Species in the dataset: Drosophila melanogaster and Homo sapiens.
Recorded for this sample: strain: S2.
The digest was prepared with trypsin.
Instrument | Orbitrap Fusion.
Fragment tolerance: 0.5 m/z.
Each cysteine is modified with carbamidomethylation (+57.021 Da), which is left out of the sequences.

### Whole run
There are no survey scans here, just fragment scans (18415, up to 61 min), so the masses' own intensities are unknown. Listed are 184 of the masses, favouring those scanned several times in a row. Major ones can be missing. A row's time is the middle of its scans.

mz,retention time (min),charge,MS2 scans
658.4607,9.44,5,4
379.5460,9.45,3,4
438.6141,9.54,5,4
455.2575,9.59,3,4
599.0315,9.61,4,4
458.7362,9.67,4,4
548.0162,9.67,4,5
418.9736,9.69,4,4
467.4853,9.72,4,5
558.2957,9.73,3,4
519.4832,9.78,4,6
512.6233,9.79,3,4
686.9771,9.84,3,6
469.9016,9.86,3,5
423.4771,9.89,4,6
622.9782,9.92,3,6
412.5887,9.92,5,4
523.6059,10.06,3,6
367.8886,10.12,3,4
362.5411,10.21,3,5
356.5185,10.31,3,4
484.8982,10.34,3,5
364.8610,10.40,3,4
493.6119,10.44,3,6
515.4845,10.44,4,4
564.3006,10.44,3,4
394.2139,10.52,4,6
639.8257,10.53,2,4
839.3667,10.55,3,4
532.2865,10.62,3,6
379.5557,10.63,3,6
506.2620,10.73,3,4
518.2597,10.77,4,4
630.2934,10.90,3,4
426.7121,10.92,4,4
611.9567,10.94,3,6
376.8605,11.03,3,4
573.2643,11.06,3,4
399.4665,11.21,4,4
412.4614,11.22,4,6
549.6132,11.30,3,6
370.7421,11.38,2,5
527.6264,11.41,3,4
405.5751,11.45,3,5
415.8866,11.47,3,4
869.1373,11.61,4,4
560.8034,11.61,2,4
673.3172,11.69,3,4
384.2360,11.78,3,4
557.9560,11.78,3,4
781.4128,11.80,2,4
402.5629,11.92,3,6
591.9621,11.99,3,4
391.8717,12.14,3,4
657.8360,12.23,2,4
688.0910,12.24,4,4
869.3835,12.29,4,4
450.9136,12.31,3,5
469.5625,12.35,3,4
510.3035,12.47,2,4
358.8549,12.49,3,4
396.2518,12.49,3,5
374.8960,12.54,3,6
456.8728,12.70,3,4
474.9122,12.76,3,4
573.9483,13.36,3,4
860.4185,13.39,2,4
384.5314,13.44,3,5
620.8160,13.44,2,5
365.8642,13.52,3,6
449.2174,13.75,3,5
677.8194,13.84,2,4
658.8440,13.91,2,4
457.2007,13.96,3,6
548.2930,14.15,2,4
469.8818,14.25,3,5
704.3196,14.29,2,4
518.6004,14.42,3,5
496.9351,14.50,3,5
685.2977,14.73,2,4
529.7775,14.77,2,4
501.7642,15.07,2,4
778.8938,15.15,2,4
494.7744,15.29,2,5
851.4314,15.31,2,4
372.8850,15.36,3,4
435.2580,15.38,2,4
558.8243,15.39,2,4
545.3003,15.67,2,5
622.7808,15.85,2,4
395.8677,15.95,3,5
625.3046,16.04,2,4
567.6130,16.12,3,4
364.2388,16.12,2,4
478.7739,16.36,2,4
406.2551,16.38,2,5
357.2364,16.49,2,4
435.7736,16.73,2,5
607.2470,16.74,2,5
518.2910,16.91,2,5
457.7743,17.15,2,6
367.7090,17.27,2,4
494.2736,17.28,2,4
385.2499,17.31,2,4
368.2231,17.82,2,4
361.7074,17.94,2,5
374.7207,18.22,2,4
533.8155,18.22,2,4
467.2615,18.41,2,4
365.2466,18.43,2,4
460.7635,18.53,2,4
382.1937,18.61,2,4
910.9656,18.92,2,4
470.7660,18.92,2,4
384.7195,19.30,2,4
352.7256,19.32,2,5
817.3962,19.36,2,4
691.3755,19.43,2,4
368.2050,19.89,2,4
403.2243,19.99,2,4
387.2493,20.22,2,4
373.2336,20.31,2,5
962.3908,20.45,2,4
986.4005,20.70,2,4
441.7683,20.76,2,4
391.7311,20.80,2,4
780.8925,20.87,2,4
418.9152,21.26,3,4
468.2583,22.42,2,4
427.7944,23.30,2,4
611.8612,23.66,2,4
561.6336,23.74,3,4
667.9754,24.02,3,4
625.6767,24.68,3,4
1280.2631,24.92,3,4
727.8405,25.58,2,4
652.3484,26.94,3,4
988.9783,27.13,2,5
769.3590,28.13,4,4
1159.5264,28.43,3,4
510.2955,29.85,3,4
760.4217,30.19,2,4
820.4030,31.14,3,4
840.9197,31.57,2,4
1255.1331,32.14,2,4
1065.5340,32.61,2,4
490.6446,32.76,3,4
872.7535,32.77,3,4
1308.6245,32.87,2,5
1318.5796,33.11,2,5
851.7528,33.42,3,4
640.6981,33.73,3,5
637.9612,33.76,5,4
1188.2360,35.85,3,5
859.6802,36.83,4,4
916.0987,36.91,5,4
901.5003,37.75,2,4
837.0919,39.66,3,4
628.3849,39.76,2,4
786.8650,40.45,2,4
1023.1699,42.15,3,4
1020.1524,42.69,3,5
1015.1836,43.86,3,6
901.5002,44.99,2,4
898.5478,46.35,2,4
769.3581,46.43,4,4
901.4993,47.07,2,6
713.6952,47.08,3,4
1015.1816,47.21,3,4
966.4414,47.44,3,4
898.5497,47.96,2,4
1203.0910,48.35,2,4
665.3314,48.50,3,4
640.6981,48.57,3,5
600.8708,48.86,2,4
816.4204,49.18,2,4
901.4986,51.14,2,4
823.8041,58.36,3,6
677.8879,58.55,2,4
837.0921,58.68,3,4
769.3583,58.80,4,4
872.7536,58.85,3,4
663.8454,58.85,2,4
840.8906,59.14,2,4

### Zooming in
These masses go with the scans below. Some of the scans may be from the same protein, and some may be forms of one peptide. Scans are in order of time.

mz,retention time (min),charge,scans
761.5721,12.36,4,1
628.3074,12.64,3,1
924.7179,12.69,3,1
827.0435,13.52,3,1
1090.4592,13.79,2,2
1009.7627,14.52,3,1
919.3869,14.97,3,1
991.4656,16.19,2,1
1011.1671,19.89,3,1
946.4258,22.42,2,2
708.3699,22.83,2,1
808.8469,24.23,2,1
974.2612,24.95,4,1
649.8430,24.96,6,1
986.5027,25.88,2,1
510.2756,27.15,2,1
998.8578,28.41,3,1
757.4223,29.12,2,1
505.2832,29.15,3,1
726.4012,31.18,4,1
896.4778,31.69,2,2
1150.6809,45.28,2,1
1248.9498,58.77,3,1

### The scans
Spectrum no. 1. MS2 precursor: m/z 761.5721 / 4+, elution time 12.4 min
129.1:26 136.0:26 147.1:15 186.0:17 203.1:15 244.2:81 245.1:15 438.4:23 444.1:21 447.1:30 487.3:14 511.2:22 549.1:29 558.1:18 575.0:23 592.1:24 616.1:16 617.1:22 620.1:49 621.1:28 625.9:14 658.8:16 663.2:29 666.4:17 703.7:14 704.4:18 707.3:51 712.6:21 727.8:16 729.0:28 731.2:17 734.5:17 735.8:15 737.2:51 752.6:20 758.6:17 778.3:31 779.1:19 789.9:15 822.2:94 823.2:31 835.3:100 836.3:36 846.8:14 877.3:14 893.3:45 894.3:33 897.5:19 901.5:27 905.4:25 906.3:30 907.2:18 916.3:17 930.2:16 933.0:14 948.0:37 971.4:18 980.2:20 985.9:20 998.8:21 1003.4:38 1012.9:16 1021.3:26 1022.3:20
Peptide call: DRNYASDAQQTTNHM[Oxidation]NCNAGGYNAEPK
Certainty: 0.99
Matched peaks: 835.3 -> y8; 822.2 -> b7; 244.2 -> y2; 707.3 -> b6; 737.2 -> b19 3+; 620.1 -> b5; 893.3 -> b8; 948.0 -> y17 2+; 836.3 -> y8 13C; 894.3 -> b8 13C; 823.2 -> b7 13C; 778.3 -> y7; 447.1 -> b8 2+; 906.3 -> y9; 549.1 -> b4; 136.0 -> Y immonium; 1021.3 -> b9; 444.1 -> y4; 1022.3 -> b9 13C; 779.1 -> y7 13C; 897.5 -> y16 2+; 558.1 -> y5; 907.2 -> y9 13C; 1012.9 -> b17 2+; 789.9 -> y14 2+; 147.1 -> y1; 625.9 -> b11 2+; 846.8 -> y15 2+

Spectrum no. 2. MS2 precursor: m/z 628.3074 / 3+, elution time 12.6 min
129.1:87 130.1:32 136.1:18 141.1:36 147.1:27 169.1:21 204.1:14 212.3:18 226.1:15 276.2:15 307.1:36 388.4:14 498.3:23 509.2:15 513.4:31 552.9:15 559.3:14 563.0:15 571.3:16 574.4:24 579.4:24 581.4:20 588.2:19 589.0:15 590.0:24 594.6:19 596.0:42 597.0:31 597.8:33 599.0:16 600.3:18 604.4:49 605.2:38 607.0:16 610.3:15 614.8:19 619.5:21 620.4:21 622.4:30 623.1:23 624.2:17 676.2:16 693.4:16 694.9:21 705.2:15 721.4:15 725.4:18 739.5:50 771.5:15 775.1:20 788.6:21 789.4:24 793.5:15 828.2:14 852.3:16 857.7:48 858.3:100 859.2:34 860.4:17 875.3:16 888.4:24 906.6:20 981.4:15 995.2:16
Peptide call: APPRPQQLHYCEVCK
Certainty: 0.99
Matched peaks: 858.3 -> y6; 129.1 -> y1-H2O; 739.5 -> b12 2+; 857.7 -> y13 2+; 141.1 -> a2; 307.1 -> y2; 859.2 -> y6 13C; 513.4 -> b9 2+; 622.4 -> precursor-H2O 3+; 147.1 -> y1; 888.4 -> b8; 498.3 -> y7 2+; 169.1 -> b2; 906.6 -> y14 2+; 136.1 -> Y immonium; 995.2 -> y7; 388.4 -> b7 2+

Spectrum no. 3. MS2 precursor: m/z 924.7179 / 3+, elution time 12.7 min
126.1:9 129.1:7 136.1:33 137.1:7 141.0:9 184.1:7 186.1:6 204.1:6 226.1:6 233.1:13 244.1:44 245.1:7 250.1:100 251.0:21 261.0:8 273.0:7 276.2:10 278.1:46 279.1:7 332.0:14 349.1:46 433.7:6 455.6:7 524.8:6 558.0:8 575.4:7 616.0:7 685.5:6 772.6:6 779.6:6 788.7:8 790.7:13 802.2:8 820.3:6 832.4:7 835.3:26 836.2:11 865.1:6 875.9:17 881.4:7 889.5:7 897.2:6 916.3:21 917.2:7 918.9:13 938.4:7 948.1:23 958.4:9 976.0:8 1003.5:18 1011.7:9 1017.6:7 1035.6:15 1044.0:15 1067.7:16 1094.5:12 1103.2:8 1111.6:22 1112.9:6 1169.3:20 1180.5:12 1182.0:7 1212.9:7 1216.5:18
Compared with scan 1, the neutral mass is about 271.13 Da lighter. Shared peaks include scan 1's y2, y8 and y17 2+. Shifted by that mass: scan 1's b4 to 278.1 (b2 here), b5 to 349.1 (b3 here).
Peptide call: NYASDAQQTTNHM[Oxidation]NCNAGGYNAEPK
Certainty: 0.90
Matched peaks: 250.1 -> a2; 349.1 -> b3; 278.1 -> b2; 244.1 -> y2; 136.1 -> Y immonium; 835.3 -> y8; 948.1 -> y17 2+; 1111.6 -> y20 2+; 1169.3 -> y21 2+; 332.0 -> b3-NH3; 918.9 -> precursor-H2O 3+; 1180.5 -> y11; 836.2 -> y8 13C; 276.2 -> b5 2+; 1011.7 -> y18 2+; 261.0 -> b2-NH3; 129.1 -> y1-H2O; 226.1 -> y2-H2O

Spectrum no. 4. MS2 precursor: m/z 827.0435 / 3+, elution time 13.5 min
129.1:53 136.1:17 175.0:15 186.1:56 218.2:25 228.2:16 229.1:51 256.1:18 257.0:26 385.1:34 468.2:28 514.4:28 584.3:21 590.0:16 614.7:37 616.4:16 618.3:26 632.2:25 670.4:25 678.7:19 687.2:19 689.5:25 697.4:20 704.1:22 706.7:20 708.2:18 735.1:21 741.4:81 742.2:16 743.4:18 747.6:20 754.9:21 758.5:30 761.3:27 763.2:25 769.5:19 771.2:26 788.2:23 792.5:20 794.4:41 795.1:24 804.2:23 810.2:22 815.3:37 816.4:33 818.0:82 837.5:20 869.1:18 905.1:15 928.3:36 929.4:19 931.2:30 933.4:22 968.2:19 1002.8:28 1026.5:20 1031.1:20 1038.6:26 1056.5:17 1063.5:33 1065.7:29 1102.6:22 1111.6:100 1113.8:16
Peptide call: AGGAPGTETESNDIDETGSDEKVAK isolated at M+1
Certainty: 0.99
Matched peaks: 1111.6 -> y21 2+; 741.4 -> y21 3+; 186.1 -> b3; 129.1 -> b2 or y1-H2O; 1063.5 -> y10; 758.5 -> y7-H2O; 761.3 -> y14 2+; 257.0 -> b4; 689.5 -> y6; 218.2 -> y2; 804.2 -> y15 2+; 704.1 -> y13 2+; 869.1 -> y16 2+; 708.2 -> b15 2+; 590.0 -> y11 2+

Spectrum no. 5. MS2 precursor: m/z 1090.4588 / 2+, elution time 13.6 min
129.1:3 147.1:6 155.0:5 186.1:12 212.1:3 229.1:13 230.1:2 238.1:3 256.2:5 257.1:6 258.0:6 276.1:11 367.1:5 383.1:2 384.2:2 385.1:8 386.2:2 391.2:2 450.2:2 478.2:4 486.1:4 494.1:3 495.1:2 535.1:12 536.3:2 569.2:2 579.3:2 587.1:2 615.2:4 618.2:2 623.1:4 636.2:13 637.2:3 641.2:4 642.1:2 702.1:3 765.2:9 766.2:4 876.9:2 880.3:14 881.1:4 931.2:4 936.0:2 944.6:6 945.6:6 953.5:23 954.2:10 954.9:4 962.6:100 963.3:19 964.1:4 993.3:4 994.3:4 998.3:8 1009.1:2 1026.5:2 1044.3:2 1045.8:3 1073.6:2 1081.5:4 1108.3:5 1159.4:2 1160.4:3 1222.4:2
Peptide call: AGGAPGTETESNDIDETGSDEK
Certainty: 0.99
Matched peaks: 962.6 -> y18 2+; 953.5 -> y18-H2O 2+; 880.3 -> y8; 636.2 -> y6; 229.1 -> a4; 535.1 -> y5; 186.1 -> b3; 276.1 -> y2; 765.2 -> y7; 998.3 -> y19 2+; 257.1 -> b4; 147.1 -> y1; 1108.3 -> y10; 993.3 -> y9; 881.1 -> y8 13C; 478.2 -> y4; 1081.5 -> precursor-H2O 2+; 766.2 -> y7 13C; 641.2 -> b8; 623.1 -> b8-H2O; 494.1 -> b7-H2O; 637.2 -> y6 13C; 391.2 -> y3; 536.3 -> y5 13C; 1159.4 -> a13; 1222.4 -> y11; 618.2 -> y6-H2O; 383.1 -> a6; 642.1 -> b8 13C

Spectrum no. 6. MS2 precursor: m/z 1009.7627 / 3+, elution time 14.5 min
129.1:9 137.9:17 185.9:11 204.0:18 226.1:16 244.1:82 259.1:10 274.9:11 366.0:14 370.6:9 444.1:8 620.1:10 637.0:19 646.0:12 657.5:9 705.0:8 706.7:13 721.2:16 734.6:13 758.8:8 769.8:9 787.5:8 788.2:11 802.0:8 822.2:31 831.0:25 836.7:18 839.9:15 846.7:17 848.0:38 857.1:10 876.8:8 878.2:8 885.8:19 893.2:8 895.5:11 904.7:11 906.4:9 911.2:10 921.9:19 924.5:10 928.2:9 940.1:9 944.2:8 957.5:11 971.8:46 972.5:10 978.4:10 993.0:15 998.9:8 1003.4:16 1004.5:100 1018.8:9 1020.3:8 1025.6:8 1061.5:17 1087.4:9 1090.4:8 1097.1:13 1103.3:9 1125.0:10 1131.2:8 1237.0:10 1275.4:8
Relative to scan 1, this peptide measures about 15.99 Da lighter. The peaks in common include scan 1's b5, b7, b8, y2, y4 and y9. Shifted by that mass, divided by the ion's charge: that scan's b17 2+ to 1004.5, y17 2+ to 940.1.
Peptide call: DRNYASDAQQTTNHMNCNAGGYNAEPK
Certainty: 0.99
Matched peaks: 1004.5 -> b17 2+; 244.1 -> y2; 971.8 -> y26 3+; 822.2 -> b7; 885.8 -> b24 3+; 1061.5 -> b18 2+; 721.2 -> y6; 226.1 -> y2-H2O; 1003.4 -> y10-NH3 or b9-H2O; 1097.1 -> b19 2+; 924.5 -> b16 2+; 620.1 -> b5; 769.8 -> b21 3+; 129.1 -> y1-H2O; 1103.3 -> y20 2+; 906.4 -> y9; 940.1 -> y17 2+; 444.1 -> y4; 802.0 -> b14 2+; 1020.3 -> y10; 893.2 -> b8

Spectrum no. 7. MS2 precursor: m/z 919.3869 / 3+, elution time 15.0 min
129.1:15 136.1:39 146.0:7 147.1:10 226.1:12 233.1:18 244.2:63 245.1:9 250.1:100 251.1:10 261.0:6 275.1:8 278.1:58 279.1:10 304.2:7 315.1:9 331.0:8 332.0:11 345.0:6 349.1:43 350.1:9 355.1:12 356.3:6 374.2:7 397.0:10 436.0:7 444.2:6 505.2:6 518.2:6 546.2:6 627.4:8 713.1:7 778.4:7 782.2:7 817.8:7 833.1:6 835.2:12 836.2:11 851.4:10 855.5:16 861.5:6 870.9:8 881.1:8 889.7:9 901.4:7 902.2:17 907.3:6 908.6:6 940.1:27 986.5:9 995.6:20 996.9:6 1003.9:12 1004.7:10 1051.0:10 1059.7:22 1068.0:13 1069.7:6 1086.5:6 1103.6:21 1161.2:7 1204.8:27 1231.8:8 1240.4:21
Against scan 3, the neutral mass is about 15.99 Da lighter. Recurring here: scan 3's b2, b3, y2 and y8. Shifted by that mass, divided by the ion's charge: that scan's y17 2+ to 940.1, y18 2+ to 1003.9, y20 2+ to 1103.6, y21 2+ to 1161.2.
Peptide call: NYASDAQQTTNHMNCNAGGYNAEPK
Certainty: 0.99
Matched peaks: 250.1 -> a2; 244.2 -> y2; 278.1 -> b2; 349.1 -> b3; 136.1 -> Y immonium; 940.1 -> y17 2+; 1204.8 -> y22 2+; 1103.6 -> y20 2+; 1240.4 -> y23 2+; 129.1 -> y1-H2O; 1068.0 -> y19 2+; 1003.9 -> y18 2+; 226.1 -> y2-H2O; 355.1 -> y3-H2O; 835.2 -> y8; 332.0 -> b3-NH3; 147.1 -> y1; 350.1 -> b3 13C; 889.7 -> y16 2+; 1161.2 -> y21 2+; 436.0 -> b4; 713.1 -> y13 2+; 778.4 -> y7; 444.2 -> y4; 261.0 -> b2-NH3

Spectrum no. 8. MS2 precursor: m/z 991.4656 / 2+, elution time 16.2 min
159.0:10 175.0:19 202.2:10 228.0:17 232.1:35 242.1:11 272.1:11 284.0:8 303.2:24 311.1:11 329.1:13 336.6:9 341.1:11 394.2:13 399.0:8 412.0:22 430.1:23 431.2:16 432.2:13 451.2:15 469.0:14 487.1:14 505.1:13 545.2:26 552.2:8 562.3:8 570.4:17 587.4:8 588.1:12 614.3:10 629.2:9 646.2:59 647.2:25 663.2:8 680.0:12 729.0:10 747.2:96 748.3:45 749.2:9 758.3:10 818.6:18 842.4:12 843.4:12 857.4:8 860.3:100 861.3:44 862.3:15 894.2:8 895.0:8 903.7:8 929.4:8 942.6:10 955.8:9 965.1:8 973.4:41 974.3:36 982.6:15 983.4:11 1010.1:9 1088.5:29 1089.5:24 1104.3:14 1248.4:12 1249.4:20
Peptide call: ASSTTGTQCDILTTNQAGR
Certainty: 0.99
Matched peaks: 860.3 -> y8; 747.2 -> y7; 646.2 -> y6; 748.3 -> y7 13C; 861.3 -> y8 13C; 973.4 -> y9; 232.1 -> y2; 1088.5 -> y10; 545.2 -> y5; 647.2 -> y6 13C; 1089.5 -> y10 13C; 303.2 -> y3; 430.1 -> b5-H2O; 175.0 -> y1; 228.0 -> b3-H2O; 431.2 -> y4; 982.6 -> precursor-H2O 2+; 487.1 -> b6-H2O; 329.1 -> b4-H2O; 505.1 -> b6; 588.1 -> b7-H2O; 1248.4 -> y11; 843.4 -> y8-NH3; 159.0 -> b2; 894.2 -> b9

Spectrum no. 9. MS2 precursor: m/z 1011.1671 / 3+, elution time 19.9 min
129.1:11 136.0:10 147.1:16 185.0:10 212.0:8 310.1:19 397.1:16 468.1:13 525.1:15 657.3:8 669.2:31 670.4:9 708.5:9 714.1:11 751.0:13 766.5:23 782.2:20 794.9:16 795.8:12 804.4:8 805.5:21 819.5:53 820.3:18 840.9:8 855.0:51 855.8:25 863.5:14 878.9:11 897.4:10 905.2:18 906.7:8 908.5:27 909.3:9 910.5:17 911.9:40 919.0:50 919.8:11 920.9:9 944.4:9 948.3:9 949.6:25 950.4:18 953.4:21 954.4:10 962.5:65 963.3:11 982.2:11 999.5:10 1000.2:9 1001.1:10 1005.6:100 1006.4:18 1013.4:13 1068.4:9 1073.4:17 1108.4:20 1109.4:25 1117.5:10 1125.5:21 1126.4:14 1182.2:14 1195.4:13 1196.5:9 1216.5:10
Peptide call: SPNPEPLRPIDNIGHAQSPNDISNASYK
Certainty: 0.99
Matched peaks: 962.5 -> b18 2+; 819.5 -> b15 2+; 855.0 -> b16 2+; 919.0 -> b17 2+; 911.9 -> y25 3+; 669.2 -> y6; 908.5 -> y17 2+; 766.5 -> y14 2+ or y21 3+; 953.4 -> b18-H2O 2+; 1125.5 -> b21 2+; 782.2 -> y7; 1108.4 -> y10; 310.1 -> y2; 794.9 -> y15 2+; 397.1 -> y3; 147.1 -> y1; 525.1 -> b5; 1182.2 -> b22 2+; 1195.4 -> y11; 468.1 -> y4; 751.0 -> b14 2+ or b21 3+; 136.0 -> Y immonium; 1216.5 -> b11; 897.4 -> y8; 185.0 -> b2; 1196.5 -> y11 13C; 1068.4 -> b20 2+; 670.4 -> y6 13C; 804.4 -> y22 3+

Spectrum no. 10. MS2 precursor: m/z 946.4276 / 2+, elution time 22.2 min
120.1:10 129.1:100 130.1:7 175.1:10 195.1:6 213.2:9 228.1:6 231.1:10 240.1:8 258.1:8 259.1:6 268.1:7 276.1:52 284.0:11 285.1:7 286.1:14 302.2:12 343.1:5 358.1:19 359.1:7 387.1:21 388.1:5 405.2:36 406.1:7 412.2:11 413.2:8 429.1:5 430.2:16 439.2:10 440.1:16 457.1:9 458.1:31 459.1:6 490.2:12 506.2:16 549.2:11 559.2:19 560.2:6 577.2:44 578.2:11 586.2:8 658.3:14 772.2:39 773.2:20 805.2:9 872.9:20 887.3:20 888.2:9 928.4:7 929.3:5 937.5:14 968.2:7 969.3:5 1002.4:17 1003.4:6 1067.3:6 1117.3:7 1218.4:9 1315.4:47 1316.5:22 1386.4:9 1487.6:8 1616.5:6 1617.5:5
Peptide call: FKETAPTDDDWFYTR
Certainty: 0.98
Matched peaks: 276.1 -> y2 or b2; 1315.4 -> y10; 577.2 -> b5; 772.2 -> y5; 405.2 -> b3; 1316.5 -> y10 13C; 387.1 -> b3-H2O; 887.3 -> y6; 872.9 -> y14 2+; 773.2 -> y5 13C; 559.2 -> b5-H2O; 1002.4 -> y7; 506.2 -> b4; 658.3 -> y10 2+; 937.5 -> precursor-H2O 2+; 549.2 -> a5; 578.2 -> b5 13C; 439.2 -> y3; 175.1 -> y1; 1386.4 -> y11; 888.2 -> y6 13C; 1218.4 -> y9; 586.2 -> y4; 1487.6 -> y12; 1117.3 -> y8; 406.1 -> b3 13C; 1003.4 -> y7 13C

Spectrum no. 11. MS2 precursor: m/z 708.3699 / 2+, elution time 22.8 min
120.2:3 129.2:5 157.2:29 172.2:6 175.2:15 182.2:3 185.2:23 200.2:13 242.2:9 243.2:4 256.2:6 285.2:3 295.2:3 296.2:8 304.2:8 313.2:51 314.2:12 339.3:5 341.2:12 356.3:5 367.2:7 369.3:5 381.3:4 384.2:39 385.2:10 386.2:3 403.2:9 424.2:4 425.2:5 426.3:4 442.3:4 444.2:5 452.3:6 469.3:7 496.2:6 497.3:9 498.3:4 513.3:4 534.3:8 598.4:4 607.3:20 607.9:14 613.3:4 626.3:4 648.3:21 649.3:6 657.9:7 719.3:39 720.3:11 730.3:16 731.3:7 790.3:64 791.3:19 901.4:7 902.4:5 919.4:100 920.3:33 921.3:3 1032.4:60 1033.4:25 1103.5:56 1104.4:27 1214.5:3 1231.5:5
Peptide call: ALQALEAANMVER
Certainty: 0.99
Matched peaks: 919.4 -> y8; 790.3 -> y7; 1032.4 -> y9; 1103.5 -> y10; 313.2 -> b3; 719.3 -> y6; 384.2 -> b4; 920.3 -> y8 13C; 157.2 -> a2; 1104.4 -> y10 13C; 1033.4 -> y9 13C; 185.2 -> b2; 648.3 -> y5; 607.3 -> y11-H2O 2+; 791.3 -> y7 13C; 175.2 -> y1; 720.3 -> y6 13C; 497.3 -> b5; 403.2 -> y3; 304.2 -> y2; 296.2 -> b3-NH3; 534.3 -> y4; 901.4 -> y8-H2O; 367.2 -> b4-NH3; 469.3 -> a5; 649.3 -> y5 13C; 1231.5 -> y11; 356.3 -> a4; 626.3 -> b6; 598.4 -> a6; 498.3 -> b5 13C; 295.2 -> b3-H2O; 285.2 -> a3

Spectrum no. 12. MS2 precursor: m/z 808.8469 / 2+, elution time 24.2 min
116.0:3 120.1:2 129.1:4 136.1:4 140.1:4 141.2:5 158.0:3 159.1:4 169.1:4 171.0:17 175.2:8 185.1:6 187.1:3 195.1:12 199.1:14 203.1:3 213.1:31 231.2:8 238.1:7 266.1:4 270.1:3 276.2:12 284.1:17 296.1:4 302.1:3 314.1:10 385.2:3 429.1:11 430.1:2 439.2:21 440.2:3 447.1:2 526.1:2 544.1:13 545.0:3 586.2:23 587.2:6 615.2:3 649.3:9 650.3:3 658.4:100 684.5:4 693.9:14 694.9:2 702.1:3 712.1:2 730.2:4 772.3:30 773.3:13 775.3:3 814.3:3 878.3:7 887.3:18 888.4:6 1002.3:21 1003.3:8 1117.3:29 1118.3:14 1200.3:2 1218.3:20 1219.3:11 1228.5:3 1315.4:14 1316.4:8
Relative to scan 10, the neutral mass is about 275.16 Da lighter. The peaks in common include scan 10's y4, y5, y6, y7, y8, y9, y10 and y10 2+. Moved by the same mass: scan 10's b4 to 231.2 (b2 here), b5 to 302.1 (b3 here).
Peptide call: ETAPTDDDWFYTR
Certainty: 0.99
Matched peaks: 658.4 -> y10 2+; 213.1 -> b2-H2O; 772.3 -> y5; 1117.3 -> y8; 586.2 -> y4; 439.2 -> y3; 1002.3 -> y7; 1218.3 -> y9; 887.3 -> y6; 284.1 -> b3-H2O; 1118.3 -> y8 13C; 1315.4 -> y10; 693.9 -> y11 2+; 773.3 -> y5 13C; 276.2 -> y2; 1219.3 -> y9 13C; 649.3 -> y10-H2O 2+; 1316.4 -> y10 13C; 175.2 -> y1; 1003.3 -> y7 13C; 231.2 -> b2; 888.4 -> y6 13C; 159.1 -> W immonium; 730.2 -> b7; 136.1 -> Y immonium; 702.1 -> a7; 203.1 -> a2; 440.2 -> y3 13C; 615.2 -> b6; 302.1 -> b3; 158.0 -> y1-NH3; 712.1 -> b7-H2O; 120.1 -> F immonium; 1200.3 -> y9-H2O

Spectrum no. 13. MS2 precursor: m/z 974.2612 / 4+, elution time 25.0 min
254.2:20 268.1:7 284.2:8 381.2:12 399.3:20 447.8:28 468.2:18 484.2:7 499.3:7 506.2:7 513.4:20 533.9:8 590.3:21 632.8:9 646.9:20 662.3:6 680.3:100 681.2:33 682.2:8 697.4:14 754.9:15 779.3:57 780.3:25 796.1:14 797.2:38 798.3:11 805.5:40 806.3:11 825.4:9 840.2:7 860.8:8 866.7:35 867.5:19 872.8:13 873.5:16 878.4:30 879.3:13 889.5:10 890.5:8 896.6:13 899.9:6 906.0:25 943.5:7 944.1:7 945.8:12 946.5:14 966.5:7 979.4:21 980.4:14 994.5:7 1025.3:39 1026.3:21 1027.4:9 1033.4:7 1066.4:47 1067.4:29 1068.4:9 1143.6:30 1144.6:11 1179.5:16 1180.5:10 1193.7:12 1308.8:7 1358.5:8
Peptide call: RPHDYQPMPGITDTPAIKPAVVSSGVISTVVPDSPHK
Certainty: 0.99
Matched peaks: 680.3 -> y6; 779.3 -> y7; 1066.4 -> y10; 805.5 -> b14 2+; 1025.3 -> b8; 797.2 -> b6; 681.2 -> y6 13C; 878.4 -> y8; 1143.6 -> b21 2+ or y23 2+; 1067.4 -> y10 13C; 447.8 -> b7 2+; 906.0 -> y27 3+ or b26 3+; 1026.3 -> b8 13C; 979.4 -> y9; 590.3 -> b10 2+ or y11 2+; 254.2 -> b2; 399.3 -> b6 2+; 646.9 -> b11 2+; 513.4 -> b8 2+; 468.2 -> y4; 1179.5 -> y11; 754.9 -> b13 2+; 697.4 -> b12 2+; 980.4 -> y9 13C; 879.3 -> y8 13C; 872.8 -> b25 3+; 381.2 -> y3; 1193.7 -> y24 2+; 945.8 -> b17 2+; 798.3 -> b6 13C; 889.5 -> b16 2+; 1180.5 -> y11 13C; 284.2 -> y2; 533.9 -> y10 2+; 506.2 -> b4; 943.5 -> b27 3+; 1308.8 -> b25 2+; 662.3 -> y6-H2O

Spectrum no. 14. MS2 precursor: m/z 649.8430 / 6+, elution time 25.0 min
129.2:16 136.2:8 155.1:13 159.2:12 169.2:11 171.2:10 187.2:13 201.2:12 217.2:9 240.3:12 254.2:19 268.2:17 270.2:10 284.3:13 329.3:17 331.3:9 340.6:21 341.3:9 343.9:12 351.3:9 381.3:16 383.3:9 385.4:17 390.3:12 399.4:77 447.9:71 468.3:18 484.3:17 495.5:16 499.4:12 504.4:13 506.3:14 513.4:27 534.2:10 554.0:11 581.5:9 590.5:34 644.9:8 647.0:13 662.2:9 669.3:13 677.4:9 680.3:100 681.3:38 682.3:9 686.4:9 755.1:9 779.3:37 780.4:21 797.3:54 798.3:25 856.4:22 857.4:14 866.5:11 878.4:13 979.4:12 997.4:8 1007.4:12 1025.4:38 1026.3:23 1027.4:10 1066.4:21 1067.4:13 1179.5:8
Same neutral mass as scan 13, in a different charge state and at about the same time. The peaks in common include that scan's y2, y3, y4, y6, y7, y8, y9 and y10.
Peptide call: RPHDYQPMPGITDTPAIKPAVVSSGVISTVVPDSPHK
Certainty: 0.90
Matched peaks: 680.3 -> y6; 399.4 -> b6 2+; 447.9 -> b7 2+; 797.3 -> b6; 681.3 -> y6 13C; 1025.4 -> b8; 779.3 -> y7; 590.5 -> b10 2+ or y11 2+; 513.4 -> b8 2+; 798.3 -> b6 13C; 1026.3 -> b8 13C; 780.4 -> y7 13C; 1066.4 -> y10; 340.6 -> y6 2+; 254.2 -> b2; 468.3 -> y4; 381.3 -> y3; 506.3 -> b4; 878.4 -> y8; 284.3 -> y2; 1067.4 -> y10 13C; 669.3 -> b5; 390.3 -> y7 2+ or b6-H2O 2+; 979.4 -> y9; 1007.4 -> b8-H2O; 662.2 -> y6-H2O; 1179.5 -> y11 or b10; 136.2 -> Y immonium

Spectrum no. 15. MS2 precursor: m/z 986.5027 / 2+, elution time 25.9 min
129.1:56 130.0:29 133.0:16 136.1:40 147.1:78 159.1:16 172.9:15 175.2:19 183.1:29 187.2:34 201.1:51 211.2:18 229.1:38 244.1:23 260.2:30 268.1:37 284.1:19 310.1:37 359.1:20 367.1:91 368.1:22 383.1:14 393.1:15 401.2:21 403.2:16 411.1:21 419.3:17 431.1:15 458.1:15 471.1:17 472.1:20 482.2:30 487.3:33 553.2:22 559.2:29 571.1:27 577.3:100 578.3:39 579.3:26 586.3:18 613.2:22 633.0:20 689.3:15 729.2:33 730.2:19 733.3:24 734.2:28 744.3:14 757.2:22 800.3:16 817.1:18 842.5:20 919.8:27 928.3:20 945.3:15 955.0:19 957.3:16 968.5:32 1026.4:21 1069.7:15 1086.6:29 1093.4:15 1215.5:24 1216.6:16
Peptide call: EVVTAAWEEDQQVQVLK
Certainty: 0.99
Matched peaks: 147.1 -> y1; 129.1 -> y1-H2O; 201.1 -> a2; 229.1 -> b2; 310.1 -> b3-H2O; 487.3 -> y4; 482.2 -> b5-H2O; 260.2 -> y2; 1086.6 -> y9; 1215.5 -> y10; 553.2 -> b6-H2O; 757.2 -> b7; 401.2 -> a4; 411.1 -> b4-H2O; 359.1 -> y3; 842.5 -> y7; 586.3 -> y5; 211.2 -> b2-H2O; 1216.6 -> y10 13C; 159.1 -> W immonium

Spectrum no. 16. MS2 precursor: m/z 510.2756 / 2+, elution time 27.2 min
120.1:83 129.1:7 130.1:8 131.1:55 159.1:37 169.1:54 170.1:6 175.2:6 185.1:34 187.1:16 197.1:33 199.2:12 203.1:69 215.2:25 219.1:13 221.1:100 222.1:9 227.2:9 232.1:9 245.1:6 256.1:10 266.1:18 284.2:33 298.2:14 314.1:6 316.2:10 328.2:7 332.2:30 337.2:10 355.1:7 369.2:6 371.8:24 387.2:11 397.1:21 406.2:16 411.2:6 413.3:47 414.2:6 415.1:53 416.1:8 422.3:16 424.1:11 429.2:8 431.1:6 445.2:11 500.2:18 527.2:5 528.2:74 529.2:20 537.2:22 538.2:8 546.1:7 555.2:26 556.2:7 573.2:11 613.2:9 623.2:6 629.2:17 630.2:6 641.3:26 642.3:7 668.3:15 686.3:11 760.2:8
Peptide call: SAPVSMIITT
Certainty: 0.99
Matched peaks: 221.1 -> y2; 120.1 -> y1; 131.1 -> a2; 159.1 -> b2; 555.2 -> b6-H2O; 668.3 -> b7-H2O; 686.3 -> b7; 424.1 -> b5-H2O; 573.2 -> b6; 256.1 -> b3; 337.2 -> b4-H2O; 316.2 -> y3-H2O; 429.2 -> y4-H2O; 355.1 -> b4; 556.2 -> b6-H2O 13C

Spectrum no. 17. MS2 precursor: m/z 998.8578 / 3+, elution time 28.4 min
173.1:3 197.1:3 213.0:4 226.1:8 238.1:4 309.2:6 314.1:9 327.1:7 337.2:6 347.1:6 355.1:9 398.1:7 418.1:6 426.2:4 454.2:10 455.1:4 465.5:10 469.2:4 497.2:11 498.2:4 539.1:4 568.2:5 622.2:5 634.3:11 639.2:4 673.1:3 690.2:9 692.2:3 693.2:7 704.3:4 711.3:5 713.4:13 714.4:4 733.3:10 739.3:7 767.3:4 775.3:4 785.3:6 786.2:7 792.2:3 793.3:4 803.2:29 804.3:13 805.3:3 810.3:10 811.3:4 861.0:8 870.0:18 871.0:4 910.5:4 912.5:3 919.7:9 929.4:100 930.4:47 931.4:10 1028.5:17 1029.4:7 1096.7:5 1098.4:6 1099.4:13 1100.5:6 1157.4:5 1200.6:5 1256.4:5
Peptide call: AM[Oxidation]QASGQIPASVVPDTPQTAVPVVGSTITR
Certainty: 0.90
Matched peaks: 929.4 -> y9; 930.4 -> y9 13C; 803.2 -> b8; 870.0 -> y17 2+; 1028.5 -> y10; 713.4 -> y14 2+; 804.3 -> b8 13C; 1099.4 -> y11; 634.3 -> y6; 465.5 -> y9 2+; 733.3 -> y7; 690.2 -> b7; 919.7 -> y18 2+; 1029.4 -> y10 13C; 786.2 -> b8-NH3; 1100.5 -> y11 13C; 347.1 -> b3; 418.1 -> b4; 1200.6 -> y12; 1256.4 -> b13; 1157.4 -> b12; 1096.7 -> y22 2+; 775.3 -> a8; 673.1 -> b7-NH3; 912.5 -> y9-NH3

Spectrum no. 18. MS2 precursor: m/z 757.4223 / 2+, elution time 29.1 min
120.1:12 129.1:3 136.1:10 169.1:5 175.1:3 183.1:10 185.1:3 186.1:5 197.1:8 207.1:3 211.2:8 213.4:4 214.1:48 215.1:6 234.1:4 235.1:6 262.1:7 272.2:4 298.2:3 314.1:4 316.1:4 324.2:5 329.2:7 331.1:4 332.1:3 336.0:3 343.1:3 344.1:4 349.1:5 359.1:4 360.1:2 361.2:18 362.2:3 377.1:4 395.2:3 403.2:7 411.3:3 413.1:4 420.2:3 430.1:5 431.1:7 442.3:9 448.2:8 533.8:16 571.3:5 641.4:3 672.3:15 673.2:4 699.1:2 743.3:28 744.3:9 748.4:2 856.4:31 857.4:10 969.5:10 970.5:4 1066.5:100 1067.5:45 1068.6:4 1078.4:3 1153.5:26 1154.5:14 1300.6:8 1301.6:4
Peptide call: VNFSPILATELGPR
Certainty: 0.99
Matched peaks: 1066.5 -> y10; 214.1 -> b2; 1067.5 -> y10 13C; 856.4 -> y8; 743.3 -> y7; 1153.5 -> y11; 361.2 -> b3; 533.8 -> y10 2+; 672.3 -> y6; 1154.5 -> y11 13C; 120.1 -> F immonium; 969.5 -> y9; 857.4 -> y8 13C; 442.3 -> y4; 744.3 -> y7 13C; 448.2 -> b4; 1300.6 -> y12; 197.1 -> b2-NH3; 431.1 -> b4-NH3; 329.2 -> y3; 430.1 -> b4-H2O; 571.3 -> y5; 186.1 -> a2; 970.5 -> y9 13C; 1301.6 -> y12 13C; 344.1 -> b3-NH3; 673.2 -> y6 13C; 272.2 -> y2; 362.2 -> b3 13C; 175.1 -> y1; 343.1 -> b3-H2O; 420.2 -> a4; 748.4 -> precursor-H2O 2+

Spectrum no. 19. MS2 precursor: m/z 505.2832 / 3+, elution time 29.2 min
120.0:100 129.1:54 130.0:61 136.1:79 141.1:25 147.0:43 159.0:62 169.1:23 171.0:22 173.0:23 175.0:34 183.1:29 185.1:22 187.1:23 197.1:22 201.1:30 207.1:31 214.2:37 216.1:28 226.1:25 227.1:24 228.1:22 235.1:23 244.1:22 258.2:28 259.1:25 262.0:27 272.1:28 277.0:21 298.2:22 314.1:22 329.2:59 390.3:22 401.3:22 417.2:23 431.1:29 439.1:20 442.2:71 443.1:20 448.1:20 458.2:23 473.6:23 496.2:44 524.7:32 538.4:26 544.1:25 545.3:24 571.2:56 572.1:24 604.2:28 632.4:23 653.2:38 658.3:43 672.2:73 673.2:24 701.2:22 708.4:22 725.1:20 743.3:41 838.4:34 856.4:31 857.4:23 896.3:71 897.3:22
The same neutral mass as scan 18, at another charge and at about the same time. Shared peaks include that scan's y1, y2, y3, y4, y5, y6, y7 and y8.
Peptide call: VNFSPILATELGPR
Certainty: 0.99
Matched peaks: 120.0 -> F immonium; 672.2 -> y6; 442.2 -> y4; 329.2 -> y3; 571.2 -> y5; 658.3 -> b6; 743.3 -> y7; 214.2 -> b2; 175.0 -> y1; 856.4 -> y8; 431.1 -> b4-NH3; 272.1 -> y2; 572.1 -> y5 13C; 673.2 -> y6 13C; 708.4 -> y13 2+; 197.1 -> b2-NH3; 443.1 -> y4 13C; 448.1 -> b4

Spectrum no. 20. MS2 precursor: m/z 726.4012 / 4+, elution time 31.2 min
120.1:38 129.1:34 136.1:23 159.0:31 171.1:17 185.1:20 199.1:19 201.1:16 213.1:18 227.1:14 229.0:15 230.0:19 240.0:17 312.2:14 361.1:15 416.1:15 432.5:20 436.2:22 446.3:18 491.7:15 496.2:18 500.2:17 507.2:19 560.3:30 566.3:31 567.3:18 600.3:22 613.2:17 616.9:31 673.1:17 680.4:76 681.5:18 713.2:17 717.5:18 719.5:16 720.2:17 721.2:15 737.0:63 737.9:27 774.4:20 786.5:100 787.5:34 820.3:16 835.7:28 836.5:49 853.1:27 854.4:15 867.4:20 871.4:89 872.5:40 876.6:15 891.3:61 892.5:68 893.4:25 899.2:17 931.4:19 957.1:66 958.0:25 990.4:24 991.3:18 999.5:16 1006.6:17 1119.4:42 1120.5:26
Peptide call: GLLLHGDNAVELVVLCAEKPTSGLLQR
Certainty: 0.99
Matched peaks: 786.5 -> y14 2+; 871.4 -> y8; 680.4 -> y12 2+; 892.5 -> y16 2+; 957.1 -> y17 2+; 737.0 -> y13 2+; 891.3 -> b9; 1119.4 -> b11; 872.5 -> y8 13C; 616.9 -> b12 2+; 560.3 -> b11 2+; 1120.5 -> b11 13C; 990.4 -> b10; 436.2 -> y8 2+; 600.3 -> y11 2+; 774.4 -> y7; 446.3 -> b9 2+; 991.3 -> b10 13C; 171.1 -> b2; 500.2 -> y9 2+; 673.1 -> y6; 1006.6 -> y18 2+; 999.5 -> y9; 820.3 -> b8; 416.1 -> y3

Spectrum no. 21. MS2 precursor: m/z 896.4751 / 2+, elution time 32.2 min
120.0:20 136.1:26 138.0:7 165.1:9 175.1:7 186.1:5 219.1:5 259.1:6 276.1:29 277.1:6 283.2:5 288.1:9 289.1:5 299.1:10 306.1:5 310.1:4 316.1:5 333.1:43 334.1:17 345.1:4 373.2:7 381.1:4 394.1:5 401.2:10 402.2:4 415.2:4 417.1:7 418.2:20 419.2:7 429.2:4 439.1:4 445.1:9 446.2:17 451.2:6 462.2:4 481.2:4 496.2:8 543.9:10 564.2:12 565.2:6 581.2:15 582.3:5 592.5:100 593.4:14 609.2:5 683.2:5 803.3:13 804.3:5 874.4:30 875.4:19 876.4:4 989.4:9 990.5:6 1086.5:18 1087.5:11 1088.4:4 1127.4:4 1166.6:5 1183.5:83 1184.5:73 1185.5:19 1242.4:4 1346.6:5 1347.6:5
Peptide call: FQGLYPPDAPTLGFIR
Certainty: 0.98
Matched peaks: 592.5 -> y11 2+; 1183.5 -> y11; 1184.5 -> y11 13C; 333.1 -> b3; 874.4 -> y8; 276.1 -> b2; 136.1 -> Y immonium; 418.2 -> a4 or y3-NH3; 875.4 -> y8 13C; 1086.5 -> y10 or b10; 446.2 -> b4; 581.2 -> a5; 803.3 -> b7 or y7; 543.9 -> y10 2+; 288.1 -> y2; 989.4 -> b9 or y9; 175.1 -> y1; 417.1 -> y3-H2O; 259.1 -> b2-NH3; 1346.6 -> y12; 1166.6 -> y11-NH3; 1347.6 -> y12 13C; 609.2 -> b5; 316.1 -> b3-NH3; 429.2 -> b4-NH3

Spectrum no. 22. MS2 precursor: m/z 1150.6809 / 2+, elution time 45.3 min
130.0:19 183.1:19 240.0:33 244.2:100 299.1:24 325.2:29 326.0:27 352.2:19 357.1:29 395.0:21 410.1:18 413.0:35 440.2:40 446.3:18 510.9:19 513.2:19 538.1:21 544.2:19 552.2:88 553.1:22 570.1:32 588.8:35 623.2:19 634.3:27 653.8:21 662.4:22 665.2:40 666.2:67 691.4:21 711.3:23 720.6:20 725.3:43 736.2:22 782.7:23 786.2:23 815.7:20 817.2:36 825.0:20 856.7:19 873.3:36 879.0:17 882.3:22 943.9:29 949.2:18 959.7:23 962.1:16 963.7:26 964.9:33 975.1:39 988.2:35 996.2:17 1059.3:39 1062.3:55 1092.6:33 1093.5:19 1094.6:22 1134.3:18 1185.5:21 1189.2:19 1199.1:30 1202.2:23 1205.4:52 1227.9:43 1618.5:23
Peptide call: LIVNLQPMPLRPAASDLIPIK isolated at M+1
Certainty: 0.25
Not ruled out: ELVIPRPRPGLLRFRNNPR - 0.20
More than one peptide fits the precursor and some of the fragments.
Matched peaks, taking the likeliest candidate: 440.2 -> b4; 357.1 -> y3; 856.7 -> y8; 130.0 -> y1-NH3

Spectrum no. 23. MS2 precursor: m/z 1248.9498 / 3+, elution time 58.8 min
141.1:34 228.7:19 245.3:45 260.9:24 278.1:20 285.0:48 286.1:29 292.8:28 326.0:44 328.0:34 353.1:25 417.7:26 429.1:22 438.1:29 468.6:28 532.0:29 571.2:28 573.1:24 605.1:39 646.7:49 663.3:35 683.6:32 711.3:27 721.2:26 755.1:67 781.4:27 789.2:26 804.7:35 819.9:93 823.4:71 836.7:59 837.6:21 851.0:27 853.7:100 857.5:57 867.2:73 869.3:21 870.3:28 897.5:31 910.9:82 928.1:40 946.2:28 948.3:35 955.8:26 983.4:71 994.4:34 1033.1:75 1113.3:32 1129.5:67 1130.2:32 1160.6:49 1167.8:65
Peptide call: unknown

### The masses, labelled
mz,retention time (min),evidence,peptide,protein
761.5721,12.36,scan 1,DRNYASDAQQTTNHM[Oxidation]NCNAGGYNAEPK,ana2
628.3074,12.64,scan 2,APPRPQQLHYCEVCK,Zn72D
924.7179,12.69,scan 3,NYASDAQQTTNHM[Oxidation]NCNAGGYNAEPK,ana2
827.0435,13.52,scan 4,AGGAPGTETESNDIDETGSDEKVAK isolated at M+1,Zn72D
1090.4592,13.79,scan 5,AGGAPGTETESNDIDETGSDEK,Zn72D
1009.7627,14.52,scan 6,DRNYASDAQQTTNHMNCNAGGYNAEPK,ana2
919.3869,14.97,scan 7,NYASDAQQTTNHMNCNAGGYNAEPK,ana2
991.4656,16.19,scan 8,ASSTTGTQCDILTTNQAGR,ana2
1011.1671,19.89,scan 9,SPNPEPLRPIDNIGHAQSPNDISNASYK,ana2
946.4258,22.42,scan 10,FKETAPTDDDWFYTR,RpS19b
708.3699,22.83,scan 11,ALQALEAANMVER,RpS19b
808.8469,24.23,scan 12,ETAPTDDDWFYTR,RpS19b
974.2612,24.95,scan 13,RPHDYQPMPGITDTPAIKPAVVSSGVISTVVPDSPHK,U2af50
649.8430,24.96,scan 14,RPHDYQPMPGITDTPAIKPAVVSSGVISTVVPDSPHK,U2af50
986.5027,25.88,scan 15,EVVTAAWEEDQQVQVLK,Xpc
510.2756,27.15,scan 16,SAPVSMIITT,RpS19b
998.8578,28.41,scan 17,AM[Oxidation]QASGQIPASVVPDTPQTAVPVVGSTITR,U2af50
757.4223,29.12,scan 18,VNFSPILATELGPR,ana2
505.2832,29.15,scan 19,VNFSPILATELGPR,ana2
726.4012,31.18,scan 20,GLLLHGDNAVELVVLCAEKPTSGLLQR,Zn72D
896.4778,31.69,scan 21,FQGLYPPDAPTLGFIR,Xpc
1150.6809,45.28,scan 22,LIVNLQPMPLRPAASDLIPIK isolated at M+1 (only a guess),"Xpc, if the peptide is right"
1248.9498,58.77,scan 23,unknown,-

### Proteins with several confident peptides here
- Scans 1, 3, 6, 7, 8, 9, 18 and 19: 5 peptides of Anastral spindle 2, isoform A (ana2, Q9XZ31). These scans cover residues 81-94, 114-140, 236-254 and 348-375 of its 420 residues.
- Scans 2, 4, 5 and 20: 4 peptides of Zinc-finger protein at 72D, isoform B (Zn72D, Q86BI3). These scans cover residues 197-211, 590-616 and 849-873 of its 884 residues.
- Scans 10, 11, 12 and 16: 4 peptides of Small ribosomal subunit protein eS19B (RpS19b, Q7KS38). These scans cover residues 42-56, 103-115 and 146-155 of its 155 residues.
- Scans 13, 14 and 17: 2 peptides of Splicing factor U2AF 50 kDa subunit (U2af50, Q24562). These scans cover residues 61-90 and 172-208 of its 416 residues.
- Scans 15 and 21: 2 peptides of DNA repair protein complementing XP-C cells homolog (Xpc, Q24595). These scans cover residues 1086-1101 and 1245-1261 of its 1293 residues. Scan 22 may belong here too.